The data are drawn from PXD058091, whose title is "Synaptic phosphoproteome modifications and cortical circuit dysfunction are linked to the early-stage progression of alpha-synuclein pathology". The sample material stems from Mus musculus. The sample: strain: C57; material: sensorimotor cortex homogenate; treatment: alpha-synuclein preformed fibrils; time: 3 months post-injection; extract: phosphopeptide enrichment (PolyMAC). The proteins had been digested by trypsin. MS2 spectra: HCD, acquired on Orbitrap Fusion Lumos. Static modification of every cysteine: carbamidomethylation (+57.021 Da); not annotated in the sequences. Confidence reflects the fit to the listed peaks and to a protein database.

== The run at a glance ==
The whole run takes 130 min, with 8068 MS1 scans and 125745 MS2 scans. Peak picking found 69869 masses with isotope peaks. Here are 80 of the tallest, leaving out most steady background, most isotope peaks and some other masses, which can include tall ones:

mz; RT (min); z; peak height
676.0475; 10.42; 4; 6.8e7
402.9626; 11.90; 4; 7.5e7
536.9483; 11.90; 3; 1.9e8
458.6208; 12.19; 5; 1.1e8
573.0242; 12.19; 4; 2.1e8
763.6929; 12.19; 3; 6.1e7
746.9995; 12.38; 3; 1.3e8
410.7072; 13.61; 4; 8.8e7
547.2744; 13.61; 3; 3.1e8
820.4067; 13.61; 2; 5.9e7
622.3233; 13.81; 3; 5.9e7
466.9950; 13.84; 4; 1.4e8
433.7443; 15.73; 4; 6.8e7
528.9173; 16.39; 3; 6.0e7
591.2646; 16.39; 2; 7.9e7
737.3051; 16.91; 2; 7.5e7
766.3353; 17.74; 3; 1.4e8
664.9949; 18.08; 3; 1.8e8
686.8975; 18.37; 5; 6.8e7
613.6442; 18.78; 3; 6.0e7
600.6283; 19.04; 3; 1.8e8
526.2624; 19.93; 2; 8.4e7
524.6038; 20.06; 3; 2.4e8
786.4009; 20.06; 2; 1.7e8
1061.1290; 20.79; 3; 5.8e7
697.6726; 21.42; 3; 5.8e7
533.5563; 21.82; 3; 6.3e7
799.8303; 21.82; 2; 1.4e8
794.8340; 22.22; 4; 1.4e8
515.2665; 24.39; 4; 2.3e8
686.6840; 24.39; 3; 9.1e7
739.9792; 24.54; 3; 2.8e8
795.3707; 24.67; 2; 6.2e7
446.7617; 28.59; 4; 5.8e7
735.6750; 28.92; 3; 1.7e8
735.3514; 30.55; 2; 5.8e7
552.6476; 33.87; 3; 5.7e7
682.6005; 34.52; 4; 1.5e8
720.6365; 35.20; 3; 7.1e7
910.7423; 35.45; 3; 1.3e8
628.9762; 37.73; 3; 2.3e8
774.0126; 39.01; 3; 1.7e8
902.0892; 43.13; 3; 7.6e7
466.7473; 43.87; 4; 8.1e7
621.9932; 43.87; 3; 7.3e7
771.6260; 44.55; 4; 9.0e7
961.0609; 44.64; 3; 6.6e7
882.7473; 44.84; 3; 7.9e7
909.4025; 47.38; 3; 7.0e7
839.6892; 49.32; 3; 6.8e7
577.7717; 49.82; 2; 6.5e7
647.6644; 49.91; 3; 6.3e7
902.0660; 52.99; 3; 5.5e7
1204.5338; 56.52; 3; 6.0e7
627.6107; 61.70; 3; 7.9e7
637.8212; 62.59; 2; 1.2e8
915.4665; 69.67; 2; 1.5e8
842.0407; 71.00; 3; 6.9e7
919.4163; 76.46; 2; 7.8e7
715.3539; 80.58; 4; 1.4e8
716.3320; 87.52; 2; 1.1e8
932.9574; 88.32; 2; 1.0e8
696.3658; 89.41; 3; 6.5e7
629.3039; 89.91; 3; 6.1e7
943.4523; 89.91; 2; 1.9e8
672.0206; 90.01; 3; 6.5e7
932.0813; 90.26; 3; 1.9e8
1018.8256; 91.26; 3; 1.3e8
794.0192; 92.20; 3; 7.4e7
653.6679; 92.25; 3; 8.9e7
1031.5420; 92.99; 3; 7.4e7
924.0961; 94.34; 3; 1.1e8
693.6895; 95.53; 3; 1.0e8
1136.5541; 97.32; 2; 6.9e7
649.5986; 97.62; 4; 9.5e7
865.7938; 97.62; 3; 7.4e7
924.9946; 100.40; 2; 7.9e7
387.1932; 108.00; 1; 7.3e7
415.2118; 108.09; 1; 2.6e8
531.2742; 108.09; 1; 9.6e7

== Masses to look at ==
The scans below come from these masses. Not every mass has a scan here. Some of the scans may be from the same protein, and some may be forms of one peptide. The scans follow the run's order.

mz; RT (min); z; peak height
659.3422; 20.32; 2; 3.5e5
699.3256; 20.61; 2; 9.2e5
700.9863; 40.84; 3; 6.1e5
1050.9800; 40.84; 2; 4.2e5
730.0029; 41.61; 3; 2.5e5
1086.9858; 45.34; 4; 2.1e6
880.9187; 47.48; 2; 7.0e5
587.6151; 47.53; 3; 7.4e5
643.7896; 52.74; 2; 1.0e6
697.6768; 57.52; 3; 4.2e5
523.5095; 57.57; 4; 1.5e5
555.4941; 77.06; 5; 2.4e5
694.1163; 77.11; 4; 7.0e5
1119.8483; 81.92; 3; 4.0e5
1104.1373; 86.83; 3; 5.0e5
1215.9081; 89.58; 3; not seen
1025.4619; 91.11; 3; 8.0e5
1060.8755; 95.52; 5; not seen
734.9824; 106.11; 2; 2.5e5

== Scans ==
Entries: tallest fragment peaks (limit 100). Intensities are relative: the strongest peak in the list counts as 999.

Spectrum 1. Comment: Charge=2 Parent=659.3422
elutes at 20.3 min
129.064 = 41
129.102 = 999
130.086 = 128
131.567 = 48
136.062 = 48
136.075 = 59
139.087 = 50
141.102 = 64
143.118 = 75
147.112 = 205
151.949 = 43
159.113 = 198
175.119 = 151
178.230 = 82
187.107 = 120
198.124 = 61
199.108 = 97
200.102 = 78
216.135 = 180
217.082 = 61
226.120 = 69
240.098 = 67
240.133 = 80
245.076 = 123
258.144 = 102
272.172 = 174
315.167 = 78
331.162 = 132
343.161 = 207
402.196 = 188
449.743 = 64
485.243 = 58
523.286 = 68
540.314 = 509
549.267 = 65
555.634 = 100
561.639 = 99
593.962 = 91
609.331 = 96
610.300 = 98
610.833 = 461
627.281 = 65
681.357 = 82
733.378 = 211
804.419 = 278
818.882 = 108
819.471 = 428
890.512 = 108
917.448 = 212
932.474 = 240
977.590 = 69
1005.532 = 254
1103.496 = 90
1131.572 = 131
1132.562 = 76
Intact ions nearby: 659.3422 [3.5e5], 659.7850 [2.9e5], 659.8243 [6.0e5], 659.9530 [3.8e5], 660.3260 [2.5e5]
Potential peptides: {"SVAQQASLTEQR": "near certain"}
Source protein: Rap1 GTPase-GDP dissociation stimulator 1 (Rap1gds1, E9Q912)
Ions assigned:
175.119 y1
733.378 y6
804.419 y7
932.474 y8
1131.572 y10
187.107 b2
258.144 b3
240.133 b3-H2O
159.113 a2

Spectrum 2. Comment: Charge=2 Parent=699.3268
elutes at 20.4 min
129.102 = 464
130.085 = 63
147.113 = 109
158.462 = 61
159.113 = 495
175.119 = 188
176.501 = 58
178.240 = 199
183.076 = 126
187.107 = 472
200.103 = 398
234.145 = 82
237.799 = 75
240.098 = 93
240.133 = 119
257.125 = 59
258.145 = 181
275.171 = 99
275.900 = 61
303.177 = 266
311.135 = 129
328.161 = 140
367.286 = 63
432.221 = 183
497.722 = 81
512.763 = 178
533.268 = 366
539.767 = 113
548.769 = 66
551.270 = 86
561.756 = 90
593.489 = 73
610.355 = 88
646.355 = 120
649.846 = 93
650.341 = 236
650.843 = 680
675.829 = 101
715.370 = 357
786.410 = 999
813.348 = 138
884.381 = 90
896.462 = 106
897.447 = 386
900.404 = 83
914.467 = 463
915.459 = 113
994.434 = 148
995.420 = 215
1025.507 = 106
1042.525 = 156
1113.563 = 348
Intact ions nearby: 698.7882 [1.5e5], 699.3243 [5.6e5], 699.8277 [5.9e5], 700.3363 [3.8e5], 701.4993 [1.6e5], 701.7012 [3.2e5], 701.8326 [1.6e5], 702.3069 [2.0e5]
Compared with scan 1, the neutral mass is about 79.97 Da heavier. Recurring here: scan 1's b2, b3 and y1. Shifted by that mass: that scan's y6 to 813.348, y7 to 884.381.
Potential peptides: {"SVAQQAS(+79.97)LTEQR": "near certain"}
Source protein: Rap1 GTPase-GDP dissociation stimulator 1 (Rap1gds1, E9Q912)
Ions assigned:
175.119 y1
303.177 y2
432.221 y3
533.268 y4
646.355 y5
813.348 y6
884.381 y7
187.107 b2
258.145 b3
715.370 y6-H3PO4
786.410 y7-H3PO4
914.467 y8-H3PO4
994.434 y8-H2O
995.420 y8-NH3
497.722 y8-H2O 2+
1042.525 y9-H3PO4
561.756 y9-H2O 2+
1113.563 y10-H3PO4
240.133 b3-H2O
159.113 a2
650.341 precursor-H3PO4 2+
200.103 internal AQ
257.125 internal QQ
328.161 internal AQQ

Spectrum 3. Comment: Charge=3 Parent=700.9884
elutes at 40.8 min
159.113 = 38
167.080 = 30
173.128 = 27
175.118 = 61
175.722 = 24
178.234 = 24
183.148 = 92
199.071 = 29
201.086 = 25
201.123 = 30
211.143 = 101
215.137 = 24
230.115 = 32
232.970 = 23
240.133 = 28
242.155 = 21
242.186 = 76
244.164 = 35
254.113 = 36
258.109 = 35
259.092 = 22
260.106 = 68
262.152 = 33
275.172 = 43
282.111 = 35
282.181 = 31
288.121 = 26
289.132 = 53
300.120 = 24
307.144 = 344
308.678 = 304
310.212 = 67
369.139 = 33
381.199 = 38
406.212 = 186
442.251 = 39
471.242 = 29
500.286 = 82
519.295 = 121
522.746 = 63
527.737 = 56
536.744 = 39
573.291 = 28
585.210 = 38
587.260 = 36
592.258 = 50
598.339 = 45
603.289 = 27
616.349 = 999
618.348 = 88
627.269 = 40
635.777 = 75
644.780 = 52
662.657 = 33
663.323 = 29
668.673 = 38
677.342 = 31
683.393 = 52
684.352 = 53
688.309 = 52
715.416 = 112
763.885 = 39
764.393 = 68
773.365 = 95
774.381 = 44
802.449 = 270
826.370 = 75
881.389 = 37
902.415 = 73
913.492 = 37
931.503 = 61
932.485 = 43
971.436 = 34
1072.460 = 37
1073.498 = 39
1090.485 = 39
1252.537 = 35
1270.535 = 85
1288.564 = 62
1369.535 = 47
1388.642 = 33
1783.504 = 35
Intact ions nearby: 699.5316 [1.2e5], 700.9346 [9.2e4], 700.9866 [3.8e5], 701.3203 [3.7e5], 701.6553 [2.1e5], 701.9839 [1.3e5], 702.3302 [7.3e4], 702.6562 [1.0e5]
Potential peptides: {"LKEDSEAES(+79.97)TESVPLVCK": "very likely", "LKEDSEAEST(+79.97)ESVPLVCK": "long shot"}
Source protein: Metabotropic glycine receptor (Gpr158, Q8C419)
Ions assigned (top candidate):
307.144 y2
406.212 y3
519.295 y4
616.349 y5
308.678 y5 2+
715.416 y6
802.449 y7
931.503 y8
242.186 b2
573.291 b5
773.365 b7
902.415 b8
289.132 y2-H2O
913.492 y8-H2O
881.389 y16-H3PO4 2+
971.436 b9-H3PO4
536.744 b10-H3PO4 2+
1288.564 b12-H3PO4
644.780 b12-H3PO4 2+
183.148 internal PL-CO
201.086 internal EA
211.143 internal PL
260.106 internal VC
288.121 internal SEA
310.212 internal VPL

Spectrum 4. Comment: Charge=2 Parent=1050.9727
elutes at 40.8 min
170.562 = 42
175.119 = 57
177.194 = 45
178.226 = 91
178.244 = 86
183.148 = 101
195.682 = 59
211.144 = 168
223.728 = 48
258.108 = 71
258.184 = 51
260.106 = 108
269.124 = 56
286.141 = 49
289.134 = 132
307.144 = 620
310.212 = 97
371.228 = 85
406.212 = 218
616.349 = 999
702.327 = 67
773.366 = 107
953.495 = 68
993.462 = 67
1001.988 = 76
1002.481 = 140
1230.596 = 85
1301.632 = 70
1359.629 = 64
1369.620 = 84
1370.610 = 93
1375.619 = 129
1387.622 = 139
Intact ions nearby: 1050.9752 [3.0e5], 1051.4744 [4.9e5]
Potential peptides: {"LKEDSEAES(+79.97)TESVPLVCK": "long shot", "LKEDSEAESTES(+79.97)VPLVCK": "long shot", "LKEDSEAEST(+79.97)ESVPLVCK": "long shot"}
Source protein: Metabotropic glycine receptor (Gpr158, Q8C419)
Ions assigned (top candidate):
307.144 y2
406.212 y3
616.349 y5
371.228 b3
702.327 b6
773.366 b7
289.134 y2-H2O
1230.596 y11-H3PO4
1301.632 y12-H3PO4
1387.622 b13-H3PO4
1001.988 precursor-H3PO4 2+
183.148 internal PL-CO
211.144 internal PL
260.106 internal VC
310.212 internal VPL
1002.481 precursor-H3PO4 2+ isotope

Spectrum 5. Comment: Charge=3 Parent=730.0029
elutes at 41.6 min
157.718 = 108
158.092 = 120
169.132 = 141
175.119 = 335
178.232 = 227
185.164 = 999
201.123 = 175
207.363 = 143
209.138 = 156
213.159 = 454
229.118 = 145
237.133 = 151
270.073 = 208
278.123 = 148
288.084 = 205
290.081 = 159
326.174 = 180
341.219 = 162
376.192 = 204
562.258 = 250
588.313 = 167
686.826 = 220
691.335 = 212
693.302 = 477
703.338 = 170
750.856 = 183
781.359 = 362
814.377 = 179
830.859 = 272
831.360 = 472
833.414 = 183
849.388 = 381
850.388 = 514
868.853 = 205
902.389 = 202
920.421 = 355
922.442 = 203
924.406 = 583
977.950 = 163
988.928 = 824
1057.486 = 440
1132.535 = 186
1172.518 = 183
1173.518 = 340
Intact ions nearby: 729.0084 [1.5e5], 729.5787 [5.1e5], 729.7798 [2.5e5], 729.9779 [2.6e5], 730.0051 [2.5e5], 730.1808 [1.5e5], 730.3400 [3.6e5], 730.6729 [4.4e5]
Potential peptides: {"LVEWCEAKDHAGVMGESNR": "near certain"}
Source protein: Rap1 GTPase-GDP dissociation stimulator 1 (Rap1gds1, E9Q912)
Ions assigned:
175.119 y1
376.192 y3
562.258 y5
693.302 y6
849.388 y8
920.421 y9
1057.486 y10
1172.518 y11
750.856 y14 2+
830.859 y15 2+
213.159 b2
158.092 y1-NH3
185.164 a2
831.360 y15 2+ isotope

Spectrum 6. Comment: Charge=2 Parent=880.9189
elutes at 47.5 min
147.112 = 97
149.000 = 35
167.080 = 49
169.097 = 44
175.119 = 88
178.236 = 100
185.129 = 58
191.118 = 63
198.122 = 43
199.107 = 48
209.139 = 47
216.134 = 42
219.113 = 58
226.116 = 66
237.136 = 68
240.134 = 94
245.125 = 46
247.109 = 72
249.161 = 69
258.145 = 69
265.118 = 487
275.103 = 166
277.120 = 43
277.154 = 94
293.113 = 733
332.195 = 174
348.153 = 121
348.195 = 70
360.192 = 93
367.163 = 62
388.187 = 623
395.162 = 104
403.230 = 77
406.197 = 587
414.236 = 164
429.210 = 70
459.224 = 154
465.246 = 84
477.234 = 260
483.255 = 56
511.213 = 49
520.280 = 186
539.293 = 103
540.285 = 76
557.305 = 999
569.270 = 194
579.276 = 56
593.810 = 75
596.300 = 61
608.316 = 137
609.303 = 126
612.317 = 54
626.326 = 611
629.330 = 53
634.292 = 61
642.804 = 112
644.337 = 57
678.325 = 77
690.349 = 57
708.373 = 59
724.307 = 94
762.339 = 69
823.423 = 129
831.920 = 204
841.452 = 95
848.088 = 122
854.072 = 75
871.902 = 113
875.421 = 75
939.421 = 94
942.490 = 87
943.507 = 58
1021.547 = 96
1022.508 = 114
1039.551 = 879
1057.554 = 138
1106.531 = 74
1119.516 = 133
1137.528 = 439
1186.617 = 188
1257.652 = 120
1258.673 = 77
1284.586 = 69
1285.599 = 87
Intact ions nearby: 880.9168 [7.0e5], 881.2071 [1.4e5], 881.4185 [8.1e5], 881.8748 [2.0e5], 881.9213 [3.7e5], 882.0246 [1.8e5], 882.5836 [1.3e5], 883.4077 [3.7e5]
Potential peptides: {"EYLAFPTSKS(+79.97)PGAGQK": "very likely", "EYLAFPTS(+79.97)KSPGAGQK": "long shot"}
Source protein: Sphingomyelin phosphodiesterase 3 (Smpd3, Q9JJY3)
Ions assigned (top candidate):
147.112 y1
332.195 y3
403.230 y4
557.305 y6
724.307 y7
939.421 y9
1137.528 y11
569.270 y11 2+
1284.586 y12
642.804 y12 2+
678.325 y13 2+
293.113 b2
406.197 b3
477.234 b4
258.145 y2-NH3
540.285 y6-NH3
626.326 y7-H3PO4
841.452 y9-H3PO4
942.490 y10-H3PO4
1039.551 y11-H3PO4
1119.516 y11-H2O
520.280 y11-H3PO4 2+
1186.617 y12-H3PO4
593.810 y12-H3PO4 2+
634.292 y12-NH3 2+
1257.652 y13-H3PO4
629.330 y13-H3PO4 2+
275.103 b2-H2O
388.187 b3-H2O
459.224 b4-H2O
265.118 a2
831.920 precursor-H3PO4 2+
871.902 precursor-H2O 2+
185.129 internal LA
191.118 internal AF-CO
198.122 internal SK-H2O
199.107 internal PT
216.134 internal SK
219.113 internal AF
226.116 internal PGA
249.161 internal YL-CO
277.154 internal YL
414.236 internal PTSK
1285.599 y12 isotope

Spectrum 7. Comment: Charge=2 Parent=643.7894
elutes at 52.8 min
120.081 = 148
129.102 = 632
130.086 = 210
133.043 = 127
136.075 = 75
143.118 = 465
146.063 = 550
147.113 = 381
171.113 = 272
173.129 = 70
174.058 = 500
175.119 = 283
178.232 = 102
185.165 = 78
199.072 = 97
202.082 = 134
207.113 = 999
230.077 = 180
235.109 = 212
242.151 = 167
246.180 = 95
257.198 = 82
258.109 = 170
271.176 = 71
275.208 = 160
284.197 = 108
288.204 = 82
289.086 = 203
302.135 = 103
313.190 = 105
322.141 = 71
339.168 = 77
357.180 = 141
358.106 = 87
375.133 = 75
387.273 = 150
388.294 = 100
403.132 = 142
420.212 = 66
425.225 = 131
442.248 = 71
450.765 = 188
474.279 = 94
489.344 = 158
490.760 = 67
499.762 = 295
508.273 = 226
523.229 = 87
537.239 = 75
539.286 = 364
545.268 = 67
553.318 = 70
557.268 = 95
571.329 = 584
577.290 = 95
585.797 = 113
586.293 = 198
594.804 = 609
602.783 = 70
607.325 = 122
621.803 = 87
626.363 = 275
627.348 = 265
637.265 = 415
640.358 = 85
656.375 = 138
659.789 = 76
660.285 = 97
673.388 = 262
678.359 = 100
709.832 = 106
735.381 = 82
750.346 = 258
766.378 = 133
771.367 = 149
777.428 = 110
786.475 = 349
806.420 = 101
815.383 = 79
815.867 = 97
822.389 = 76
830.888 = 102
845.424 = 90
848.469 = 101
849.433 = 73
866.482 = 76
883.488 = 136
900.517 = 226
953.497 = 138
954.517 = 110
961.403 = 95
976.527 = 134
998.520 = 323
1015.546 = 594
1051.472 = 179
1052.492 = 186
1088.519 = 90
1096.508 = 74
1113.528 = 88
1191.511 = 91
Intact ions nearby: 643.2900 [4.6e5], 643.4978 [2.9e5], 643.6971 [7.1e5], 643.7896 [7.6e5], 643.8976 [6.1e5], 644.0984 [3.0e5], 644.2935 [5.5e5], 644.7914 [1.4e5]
Potential peptides: {"(+42.01)-MDNLS(+79.97)DTLKK": "near certain"}
Source protein: Rap1 GTPase-GDP dissociation stimulator 1 (Rap1gds1, E9Q912)
Ions assigned:
147.113 y1
275.208 y2
388.294 y3
489.344 y4
771.367 y6
499.762 y8 2+
1113.528 y9
557.268 y9 2+
174.058 b1
289.086 b2
403.132 b3
129.102 y1-H2O
130.086 y1-NH3
257.198 y2-H2O
673.388 y6-H3PO4
786.475 y7-H3PO4
900.517 y8-H3PO4
450.765 y8-H3PO4 2+
1015.546 y9-H3PO4
1096.508 y9-NH3
508.273 y9-H3PO4 2+
146.063 a1
375.133 a3
594.804 precursor-H3PO4 2+

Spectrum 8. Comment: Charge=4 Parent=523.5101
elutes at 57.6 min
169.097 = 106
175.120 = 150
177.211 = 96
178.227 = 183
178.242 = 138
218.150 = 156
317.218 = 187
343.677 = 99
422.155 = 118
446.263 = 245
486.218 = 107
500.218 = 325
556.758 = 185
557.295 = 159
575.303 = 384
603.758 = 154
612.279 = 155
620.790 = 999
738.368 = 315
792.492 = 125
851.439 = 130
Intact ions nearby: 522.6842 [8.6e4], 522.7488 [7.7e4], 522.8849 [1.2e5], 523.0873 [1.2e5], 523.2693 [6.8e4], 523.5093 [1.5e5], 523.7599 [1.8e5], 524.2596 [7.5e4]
Potential peptides: {"NAEFDRHEIQIYEEVAK": "near certain"}
Source protein: Protein PALS2 (Pals2, Q9JLB0)
Ions assigned:
218.150 y2
317.218 y3
446.263 y4
575.303 y5
738.368 y6
851.439 y7
500.218 b8 2+
556.758 b9 2+
620.790 b10 2+
557.295 y5-H2O
612.279 b10-NH3 2+
422.155 internal YEE

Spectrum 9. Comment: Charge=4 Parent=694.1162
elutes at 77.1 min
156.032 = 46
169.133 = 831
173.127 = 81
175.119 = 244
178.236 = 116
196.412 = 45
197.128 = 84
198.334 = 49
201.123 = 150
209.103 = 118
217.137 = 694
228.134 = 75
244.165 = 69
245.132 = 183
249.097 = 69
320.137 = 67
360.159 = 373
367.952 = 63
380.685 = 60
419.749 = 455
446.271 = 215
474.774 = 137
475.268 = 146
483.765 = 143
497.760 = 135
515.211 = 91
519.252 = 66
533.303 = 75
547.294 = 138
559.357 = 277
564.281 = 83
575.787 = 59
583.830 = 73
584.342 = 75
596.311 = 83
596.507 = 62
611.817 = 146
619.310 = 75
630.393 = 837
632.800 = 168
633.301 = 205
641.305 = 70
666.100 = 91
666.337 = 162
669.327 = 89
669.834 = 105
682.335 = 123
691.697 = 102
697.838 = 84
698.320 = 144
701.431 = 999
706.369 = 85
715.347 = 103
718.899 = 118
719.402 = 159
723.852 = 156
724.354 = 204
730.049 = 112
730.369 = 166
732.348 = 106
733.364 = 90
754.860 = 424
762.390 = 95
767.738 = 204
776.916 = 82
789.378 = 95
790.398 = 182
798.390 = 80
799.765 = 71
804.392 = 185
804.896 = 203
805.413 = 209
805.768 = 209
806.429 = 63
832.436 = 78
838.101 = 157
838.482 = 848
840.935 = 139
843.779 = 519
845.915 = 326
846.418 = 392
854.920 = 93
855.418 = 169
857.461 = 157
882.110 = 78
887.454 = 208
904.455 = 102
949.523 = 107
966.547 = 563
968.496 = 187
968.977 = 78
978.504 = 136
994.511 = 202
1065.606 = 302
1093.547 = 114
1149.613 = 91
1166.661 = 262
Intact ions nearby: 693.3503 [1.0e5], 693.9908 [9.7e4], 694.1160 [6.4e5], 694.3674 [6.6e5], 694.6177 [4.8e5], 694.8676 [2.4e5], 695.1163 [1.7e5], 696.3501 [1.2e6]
Potential peptides: {"LMDLLDRHVEDGNVTVQHAALSALR": "near certain"}
Source protein: Rap1 GTPase-GDP dissociation stimulator 1 (Rap1gds1, E9Q912)
Ions assigned:
175.119 y1
446.271 y4
559.357 y5
630.393 y6
701.431 y7
838.482 y8
419.749 y8 2+
966.547 y9
1065.606 y10
533.303 y10 2+
1166.661 y11
583.830 y11 2+
718.899 y14 2+
840.935 y16 2+
691.697 y19 3+
730.049 y20 3+
767.738 y21 3+
843.779 y23 3+
887.454 y24 3+
245.132 b2
360.159 b3
857.461 b7
994.511 b8
497.760 b8 2+
547.294 b9 2+
611.817 b10 2+
669.327 b11 2+
697.838 b12 2+
754.860 b13 2+
804.392 b14 2+
854.920 b15 2+
904.455 b16 2+
968.496 b17 2+
715.347 b19 3+
949.523 y9-NH3
474.774 y9-H2O 2+
475.268 y9-NH3 2+
832.436 y16-NH3 2+
845.915 b15-H2O 2+
846.418 b15-NH3 2+
217.137 a2
173.127 internal VT-CO
201.123 internal VT
209.103 internal HA
228.134 internal VQ
669.834 b11 2+ isotope
719.402 y14 2+ isotope
804.896 b14 2+ isotope
855.418 b15 2+ isotope

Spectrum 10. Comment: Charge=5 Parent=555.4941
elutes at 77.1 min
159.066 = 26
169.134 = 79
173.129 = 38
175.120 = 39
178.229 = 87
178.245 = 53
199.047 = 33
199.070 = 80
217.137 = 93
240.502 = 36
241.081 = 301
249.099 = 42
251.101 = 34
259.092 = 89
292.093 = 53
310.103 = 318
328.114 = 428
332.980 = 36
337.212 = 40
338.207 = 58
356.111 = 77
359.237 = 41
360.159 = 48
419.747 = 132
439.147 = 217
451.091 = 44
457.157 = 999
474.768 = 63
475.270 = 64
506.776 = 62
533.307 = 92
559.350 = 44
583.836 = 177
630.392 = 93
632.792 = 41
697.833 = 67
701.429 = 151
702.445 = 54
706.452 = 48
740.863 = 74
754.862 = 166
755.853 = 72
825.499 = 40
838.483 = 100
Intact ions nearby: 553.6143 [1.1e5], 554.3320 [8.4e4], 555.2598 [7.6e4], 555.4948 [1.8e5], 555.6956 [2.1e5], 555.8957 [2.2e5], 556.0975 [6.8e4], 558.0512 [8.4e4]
Same neutral mass as scan 9, in a different charge state and at about the same time. Shared peaks include that scan's y1, y5, y6, y7, y8, y8 2+, y10 2+ and y11 2+.
Potential peptides: {"LMDLLDRHVEDGNVTVQHAALSALR": "very likely"}
Source protein: Rap1 GTPase-GDP dissociation stimulator 1 (Rap1gds1, E9Q912)
Ions assigned:
175.120 y1
359.237 y3
559.350 y5
630.392 y6
701.429 y7
838.483 y8
419.747 y8 2+
533.307 y10 2+
583.836 y11 2+
360.159 b3
697.833 b12 2+
754.862 b13 2+
474.768 y9-H2O 2+
475.270 y9-NH3 2+
217.137 a2

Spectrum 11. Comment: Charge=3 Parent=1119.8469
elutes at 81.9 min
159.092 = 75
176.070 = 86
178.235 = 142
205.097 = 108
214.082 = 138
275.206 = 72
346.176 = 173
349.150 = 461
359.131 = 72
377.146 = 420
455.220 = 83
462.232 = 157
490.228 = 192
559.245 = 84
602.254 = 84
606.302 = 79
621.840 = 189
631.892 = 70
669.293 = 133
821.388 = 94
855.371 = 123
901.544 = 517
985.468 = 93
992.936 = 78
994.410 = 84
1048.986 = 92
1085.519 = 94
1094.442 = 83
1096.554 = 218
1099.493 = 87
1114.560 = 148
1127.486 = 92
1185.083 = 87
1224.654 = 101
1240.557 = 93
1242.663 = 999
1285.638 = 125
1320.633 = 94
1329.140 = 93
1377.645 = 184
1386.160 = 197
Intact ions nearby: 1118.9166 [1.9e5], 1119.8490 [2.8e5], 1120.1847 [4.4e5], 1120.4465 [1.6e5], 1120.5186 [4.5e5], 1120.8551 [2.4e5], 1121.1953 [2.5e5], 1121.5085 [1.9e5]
Potential peptides: {"SGS(+79.97)YLNSSINSAWSEHSLDPEDIRDELKK": "long shot", "S(+79.97)GSYLNSSINSAWSEHSLDPEDIRDELKK": "long shot", "SGSYLNS(+79.97)SINSAWSEHSLDPEDIRDELKK": "long shot", "SGSYLNSS(+79.97)INSAWSEHSLDPEDIRDELKK": "long shot"}
Source protein: Metabotropic glycine receptor (Gpr158, Q8C419), if the peptide is right
Ions assigned (top candidate):
275.206 y2
901.544 y7
1242.663 y10
621.840 y10 2+
1185.083 y20 2+
1224.654 y10-H2O
214.082 b3-H3PO4
377.146 b4-H3PO4
490.228 b5-H3PO4
159.092 immonium W

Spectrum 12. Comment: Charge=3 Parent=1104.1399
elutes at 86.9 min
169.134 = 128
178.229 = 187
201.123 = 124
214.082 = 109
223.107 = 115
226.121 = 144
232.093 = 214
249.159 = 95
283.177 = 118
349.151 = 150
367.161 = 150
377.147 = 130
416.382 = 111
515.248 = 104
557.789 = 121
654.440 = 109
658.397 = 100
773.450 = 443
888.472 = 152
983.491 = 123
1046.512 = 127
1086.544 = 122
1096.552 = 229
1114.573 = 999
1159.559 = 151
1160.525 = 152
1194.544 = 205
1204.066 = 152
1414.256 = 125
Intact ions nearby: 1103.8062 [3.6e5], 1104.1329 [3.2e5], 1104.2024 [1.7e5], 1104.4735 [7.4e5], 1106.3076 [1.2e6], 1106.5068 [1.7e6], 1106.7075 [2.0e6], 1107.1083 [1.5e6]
Potential peptides: unidentified

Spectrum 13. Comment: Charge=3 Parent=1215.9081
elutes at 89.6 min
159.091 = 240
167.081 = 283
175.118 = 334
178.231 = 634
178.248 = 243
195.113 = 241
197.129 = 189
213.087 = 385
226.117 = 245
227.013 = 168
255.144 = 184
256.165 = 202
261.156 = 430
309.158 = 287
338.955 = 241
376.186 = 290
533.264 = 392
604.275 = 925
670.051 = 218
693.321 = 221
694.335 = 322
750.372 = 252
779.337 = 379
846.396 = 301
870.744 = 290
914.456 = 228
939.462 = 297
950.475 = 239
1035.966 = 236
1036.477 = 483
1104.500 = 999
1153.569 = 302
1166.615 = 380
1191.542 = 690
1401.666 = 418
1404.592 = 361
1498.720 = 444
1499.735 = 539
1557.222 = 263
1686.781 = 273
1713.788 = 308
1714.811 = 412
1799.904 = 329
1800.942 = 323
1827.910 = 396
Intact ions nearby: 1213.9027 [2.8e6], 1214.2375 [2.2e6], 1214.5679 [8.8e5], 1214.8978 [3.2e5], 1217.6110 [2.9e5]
Potential peptides: {"LAALKDEPQT(+79.97)VPDVPSFGDSPPLSPIDMDTQER": "toss-up", "LAALKDEPQTVPDVPSFGDS(+79.97)PPLSPIDMDTQER": "long shot", "LAALKDEPQTVPDVPS(+79.97)FGDSPPLSPIDMDTQER": "long shot"}
Source protein: Transcription factor JunD (Jund, P15066)
Ions assigned (top candidate):
175.118 y1
533.264 y4
779.337 y6
1104.500 y9
1191.542 y10
1401.666 y12
1498.720 y13
256.165 b3
1557.222 b29 2+
1035.966 y19-H2O 2+
1036.477 y19-NH3 2+
1686.781 y30-H2O 2+
1499.735 y13 isotope

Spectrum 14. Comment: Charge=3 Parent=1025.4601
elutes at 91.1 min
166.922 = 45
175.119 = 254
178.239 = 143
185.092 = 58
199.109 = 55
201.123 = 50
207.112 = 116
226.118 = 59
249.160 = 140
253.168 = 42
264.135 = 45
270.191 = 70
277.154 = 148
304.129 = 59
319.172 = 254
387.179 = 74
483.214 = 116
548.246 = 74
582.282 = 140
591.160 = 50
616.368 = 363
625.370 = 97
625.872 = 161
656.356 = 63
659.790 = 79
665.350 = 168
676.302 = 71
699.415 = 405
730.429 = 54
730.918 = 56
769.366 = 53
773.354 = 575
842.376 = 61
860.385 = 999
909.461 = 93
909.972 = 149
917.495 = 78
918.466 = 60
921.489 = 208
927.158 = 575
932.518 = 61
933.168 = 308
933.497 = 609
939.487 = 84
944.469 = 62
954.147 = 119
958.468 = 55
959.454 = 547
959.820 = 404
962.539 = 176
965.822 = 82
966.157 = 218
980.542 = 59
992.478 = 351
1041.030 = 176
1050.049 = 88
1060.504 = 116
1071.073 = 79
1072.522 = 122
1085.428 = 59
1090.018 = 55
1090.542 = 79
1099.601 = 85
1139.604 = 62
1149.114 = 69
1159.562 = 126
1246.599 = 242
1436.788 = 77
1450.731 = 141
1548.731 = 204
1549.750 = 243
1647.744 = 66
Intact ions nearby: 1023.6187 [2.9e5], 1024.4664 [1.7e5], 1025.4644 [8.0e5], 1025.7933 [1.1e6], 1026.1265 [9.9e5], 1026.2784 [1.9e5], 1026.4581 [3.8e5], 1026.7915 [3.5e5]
Potential peptides: {"IYIDS(+79.97)PTNTSISAAS(+79.97)FSSLVSPQGGDGSR": "long shot", "IYIDS(+79.97)PTNTSIS(+79.97)AASFSSLVSPQGGDGSR": "long shot", "IYIDS(+79.97)PTNTS(+79.97)ISAASFSSLVSPQGGDGSR": "long shot", "IYIDS(+79.97)PT(+79.97)NTSISAASFSSLVSPQGGDGSR": "long shot"}
Source protein: Sphingomyelin phosphodiesterase 3 (Smpd3, Q9JJY3), if the peptide is right
Ions assigned (top candidate):
175.119 y1
319.172 y3
548.246 y6
676.302 y7
773.354 y8
387.179 y8 2+
860.385 y9
959.454 y10
1159.562 y12
1246.599 y13
277.154 b2
842.376 y9-H2O
249.160 a2

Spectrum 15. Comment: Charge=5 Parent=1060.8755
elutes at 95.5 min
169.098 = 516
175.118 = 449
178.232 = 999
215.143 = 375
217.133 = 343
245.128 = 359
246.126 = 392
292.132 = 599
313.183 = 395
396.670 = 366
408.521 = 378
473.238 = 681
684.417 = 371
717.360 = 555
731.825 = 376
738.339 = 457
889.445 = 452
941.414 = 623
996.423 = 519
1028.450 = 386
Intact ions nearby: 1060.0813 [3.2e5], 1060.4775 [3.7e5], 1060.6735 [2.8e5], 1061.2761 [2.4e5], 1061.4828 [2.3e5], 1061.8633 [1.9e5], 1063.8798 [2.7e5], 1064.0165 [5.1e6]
Potential peptides: none found

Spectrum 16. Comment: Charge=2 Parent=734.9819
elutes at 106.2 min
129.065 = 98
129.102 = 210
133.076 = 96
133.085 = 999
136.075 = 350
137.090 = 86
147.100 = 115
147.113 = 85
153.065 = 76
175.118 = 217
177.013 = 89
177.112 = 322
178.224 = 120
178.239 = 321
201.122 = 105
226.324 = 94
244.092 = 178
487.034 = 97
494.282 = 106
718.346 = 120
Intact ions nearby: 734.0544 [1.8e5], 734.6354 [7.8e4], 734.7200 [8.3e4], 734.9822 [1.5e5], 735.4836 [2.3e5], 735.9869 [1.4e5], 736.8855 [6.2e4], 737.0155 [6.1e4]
Potential peptides: no peptide assigned

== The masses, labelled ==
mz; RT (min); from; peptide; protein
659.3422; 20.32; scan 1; SVAQQASLTEQR; Rap1gds1
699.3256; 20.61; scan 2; SVAQQAS(+79.97)LTEQR; Rap1gds1
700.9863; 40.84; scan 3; LKEDSEAES(+79.97)TESVPLVCK (site uncertain); Gpr158
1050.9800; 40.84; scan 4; LKEDSEAES(+79.97)TESVPLVCK (site uncertain); Gpr158
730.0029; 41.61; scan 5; LVEWCEAKDHAGVMGESNR; Rap1gds1
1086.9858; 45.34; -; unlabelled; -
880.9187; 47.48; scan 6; EYLAFPTSKS(+79.97)PGAGQK (site uncertain); Smpd3
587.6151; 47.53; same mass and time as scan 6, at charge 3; EYLAFPTSKS(+79.97)PGAGQK (site uncertain); Smpd3
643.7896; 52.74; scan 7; (+42.01)-MDNLS(+79.97)DTLKK; Rap1gds1
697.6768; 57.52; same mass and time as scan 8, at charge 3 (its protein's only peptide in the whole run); NAEFDRHEIQIYEEVAK; Pals2 (rests on one peptide)
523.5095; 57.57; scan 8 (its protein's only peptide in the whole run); NAEFDRHEIQIYEEVAK; Pals2 (rests on one peptide)
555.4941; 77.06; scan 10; LMDLLDRHVEDGNVTVQHAALSALR; Rap1gds1
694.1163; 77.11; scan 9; LMDLLDRHVEDGNVTVQHAALSALR; Rap1gds1
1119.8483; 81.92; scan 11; SGS(+79.97)YLNSSINSAWSEHSLDPEDIRDELKK (only a guess); Gpr158, if the peptide is right
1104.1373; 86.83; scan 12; unlabelled; -
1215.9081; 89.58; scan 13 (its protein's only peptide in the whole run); LAALKDEPQT(+79.97)VPDVPSFGDSPPLSPIDMDTQER (site uncertain); Jund (rests on one peptide)
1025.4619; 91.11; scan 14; IYIDS(+79.97)PTNTSISAAS(+79.97)FSSLVSPQGGDGSR (only a guess); Smpd3, if the peptide is right
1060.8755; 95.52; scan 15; unlabelled; -
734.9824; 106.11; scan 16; unlabelled; -

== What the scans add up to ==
- Scans 1, 2, 5, 7, 9 and 10: 4 peptides of Rap1 GTPase-GDP dissociation stimulator 1 (Rap1gds1, E9Q912). These scans cover residues 1-10, 362-386, 450-468 and 591-602 of its 607 residues.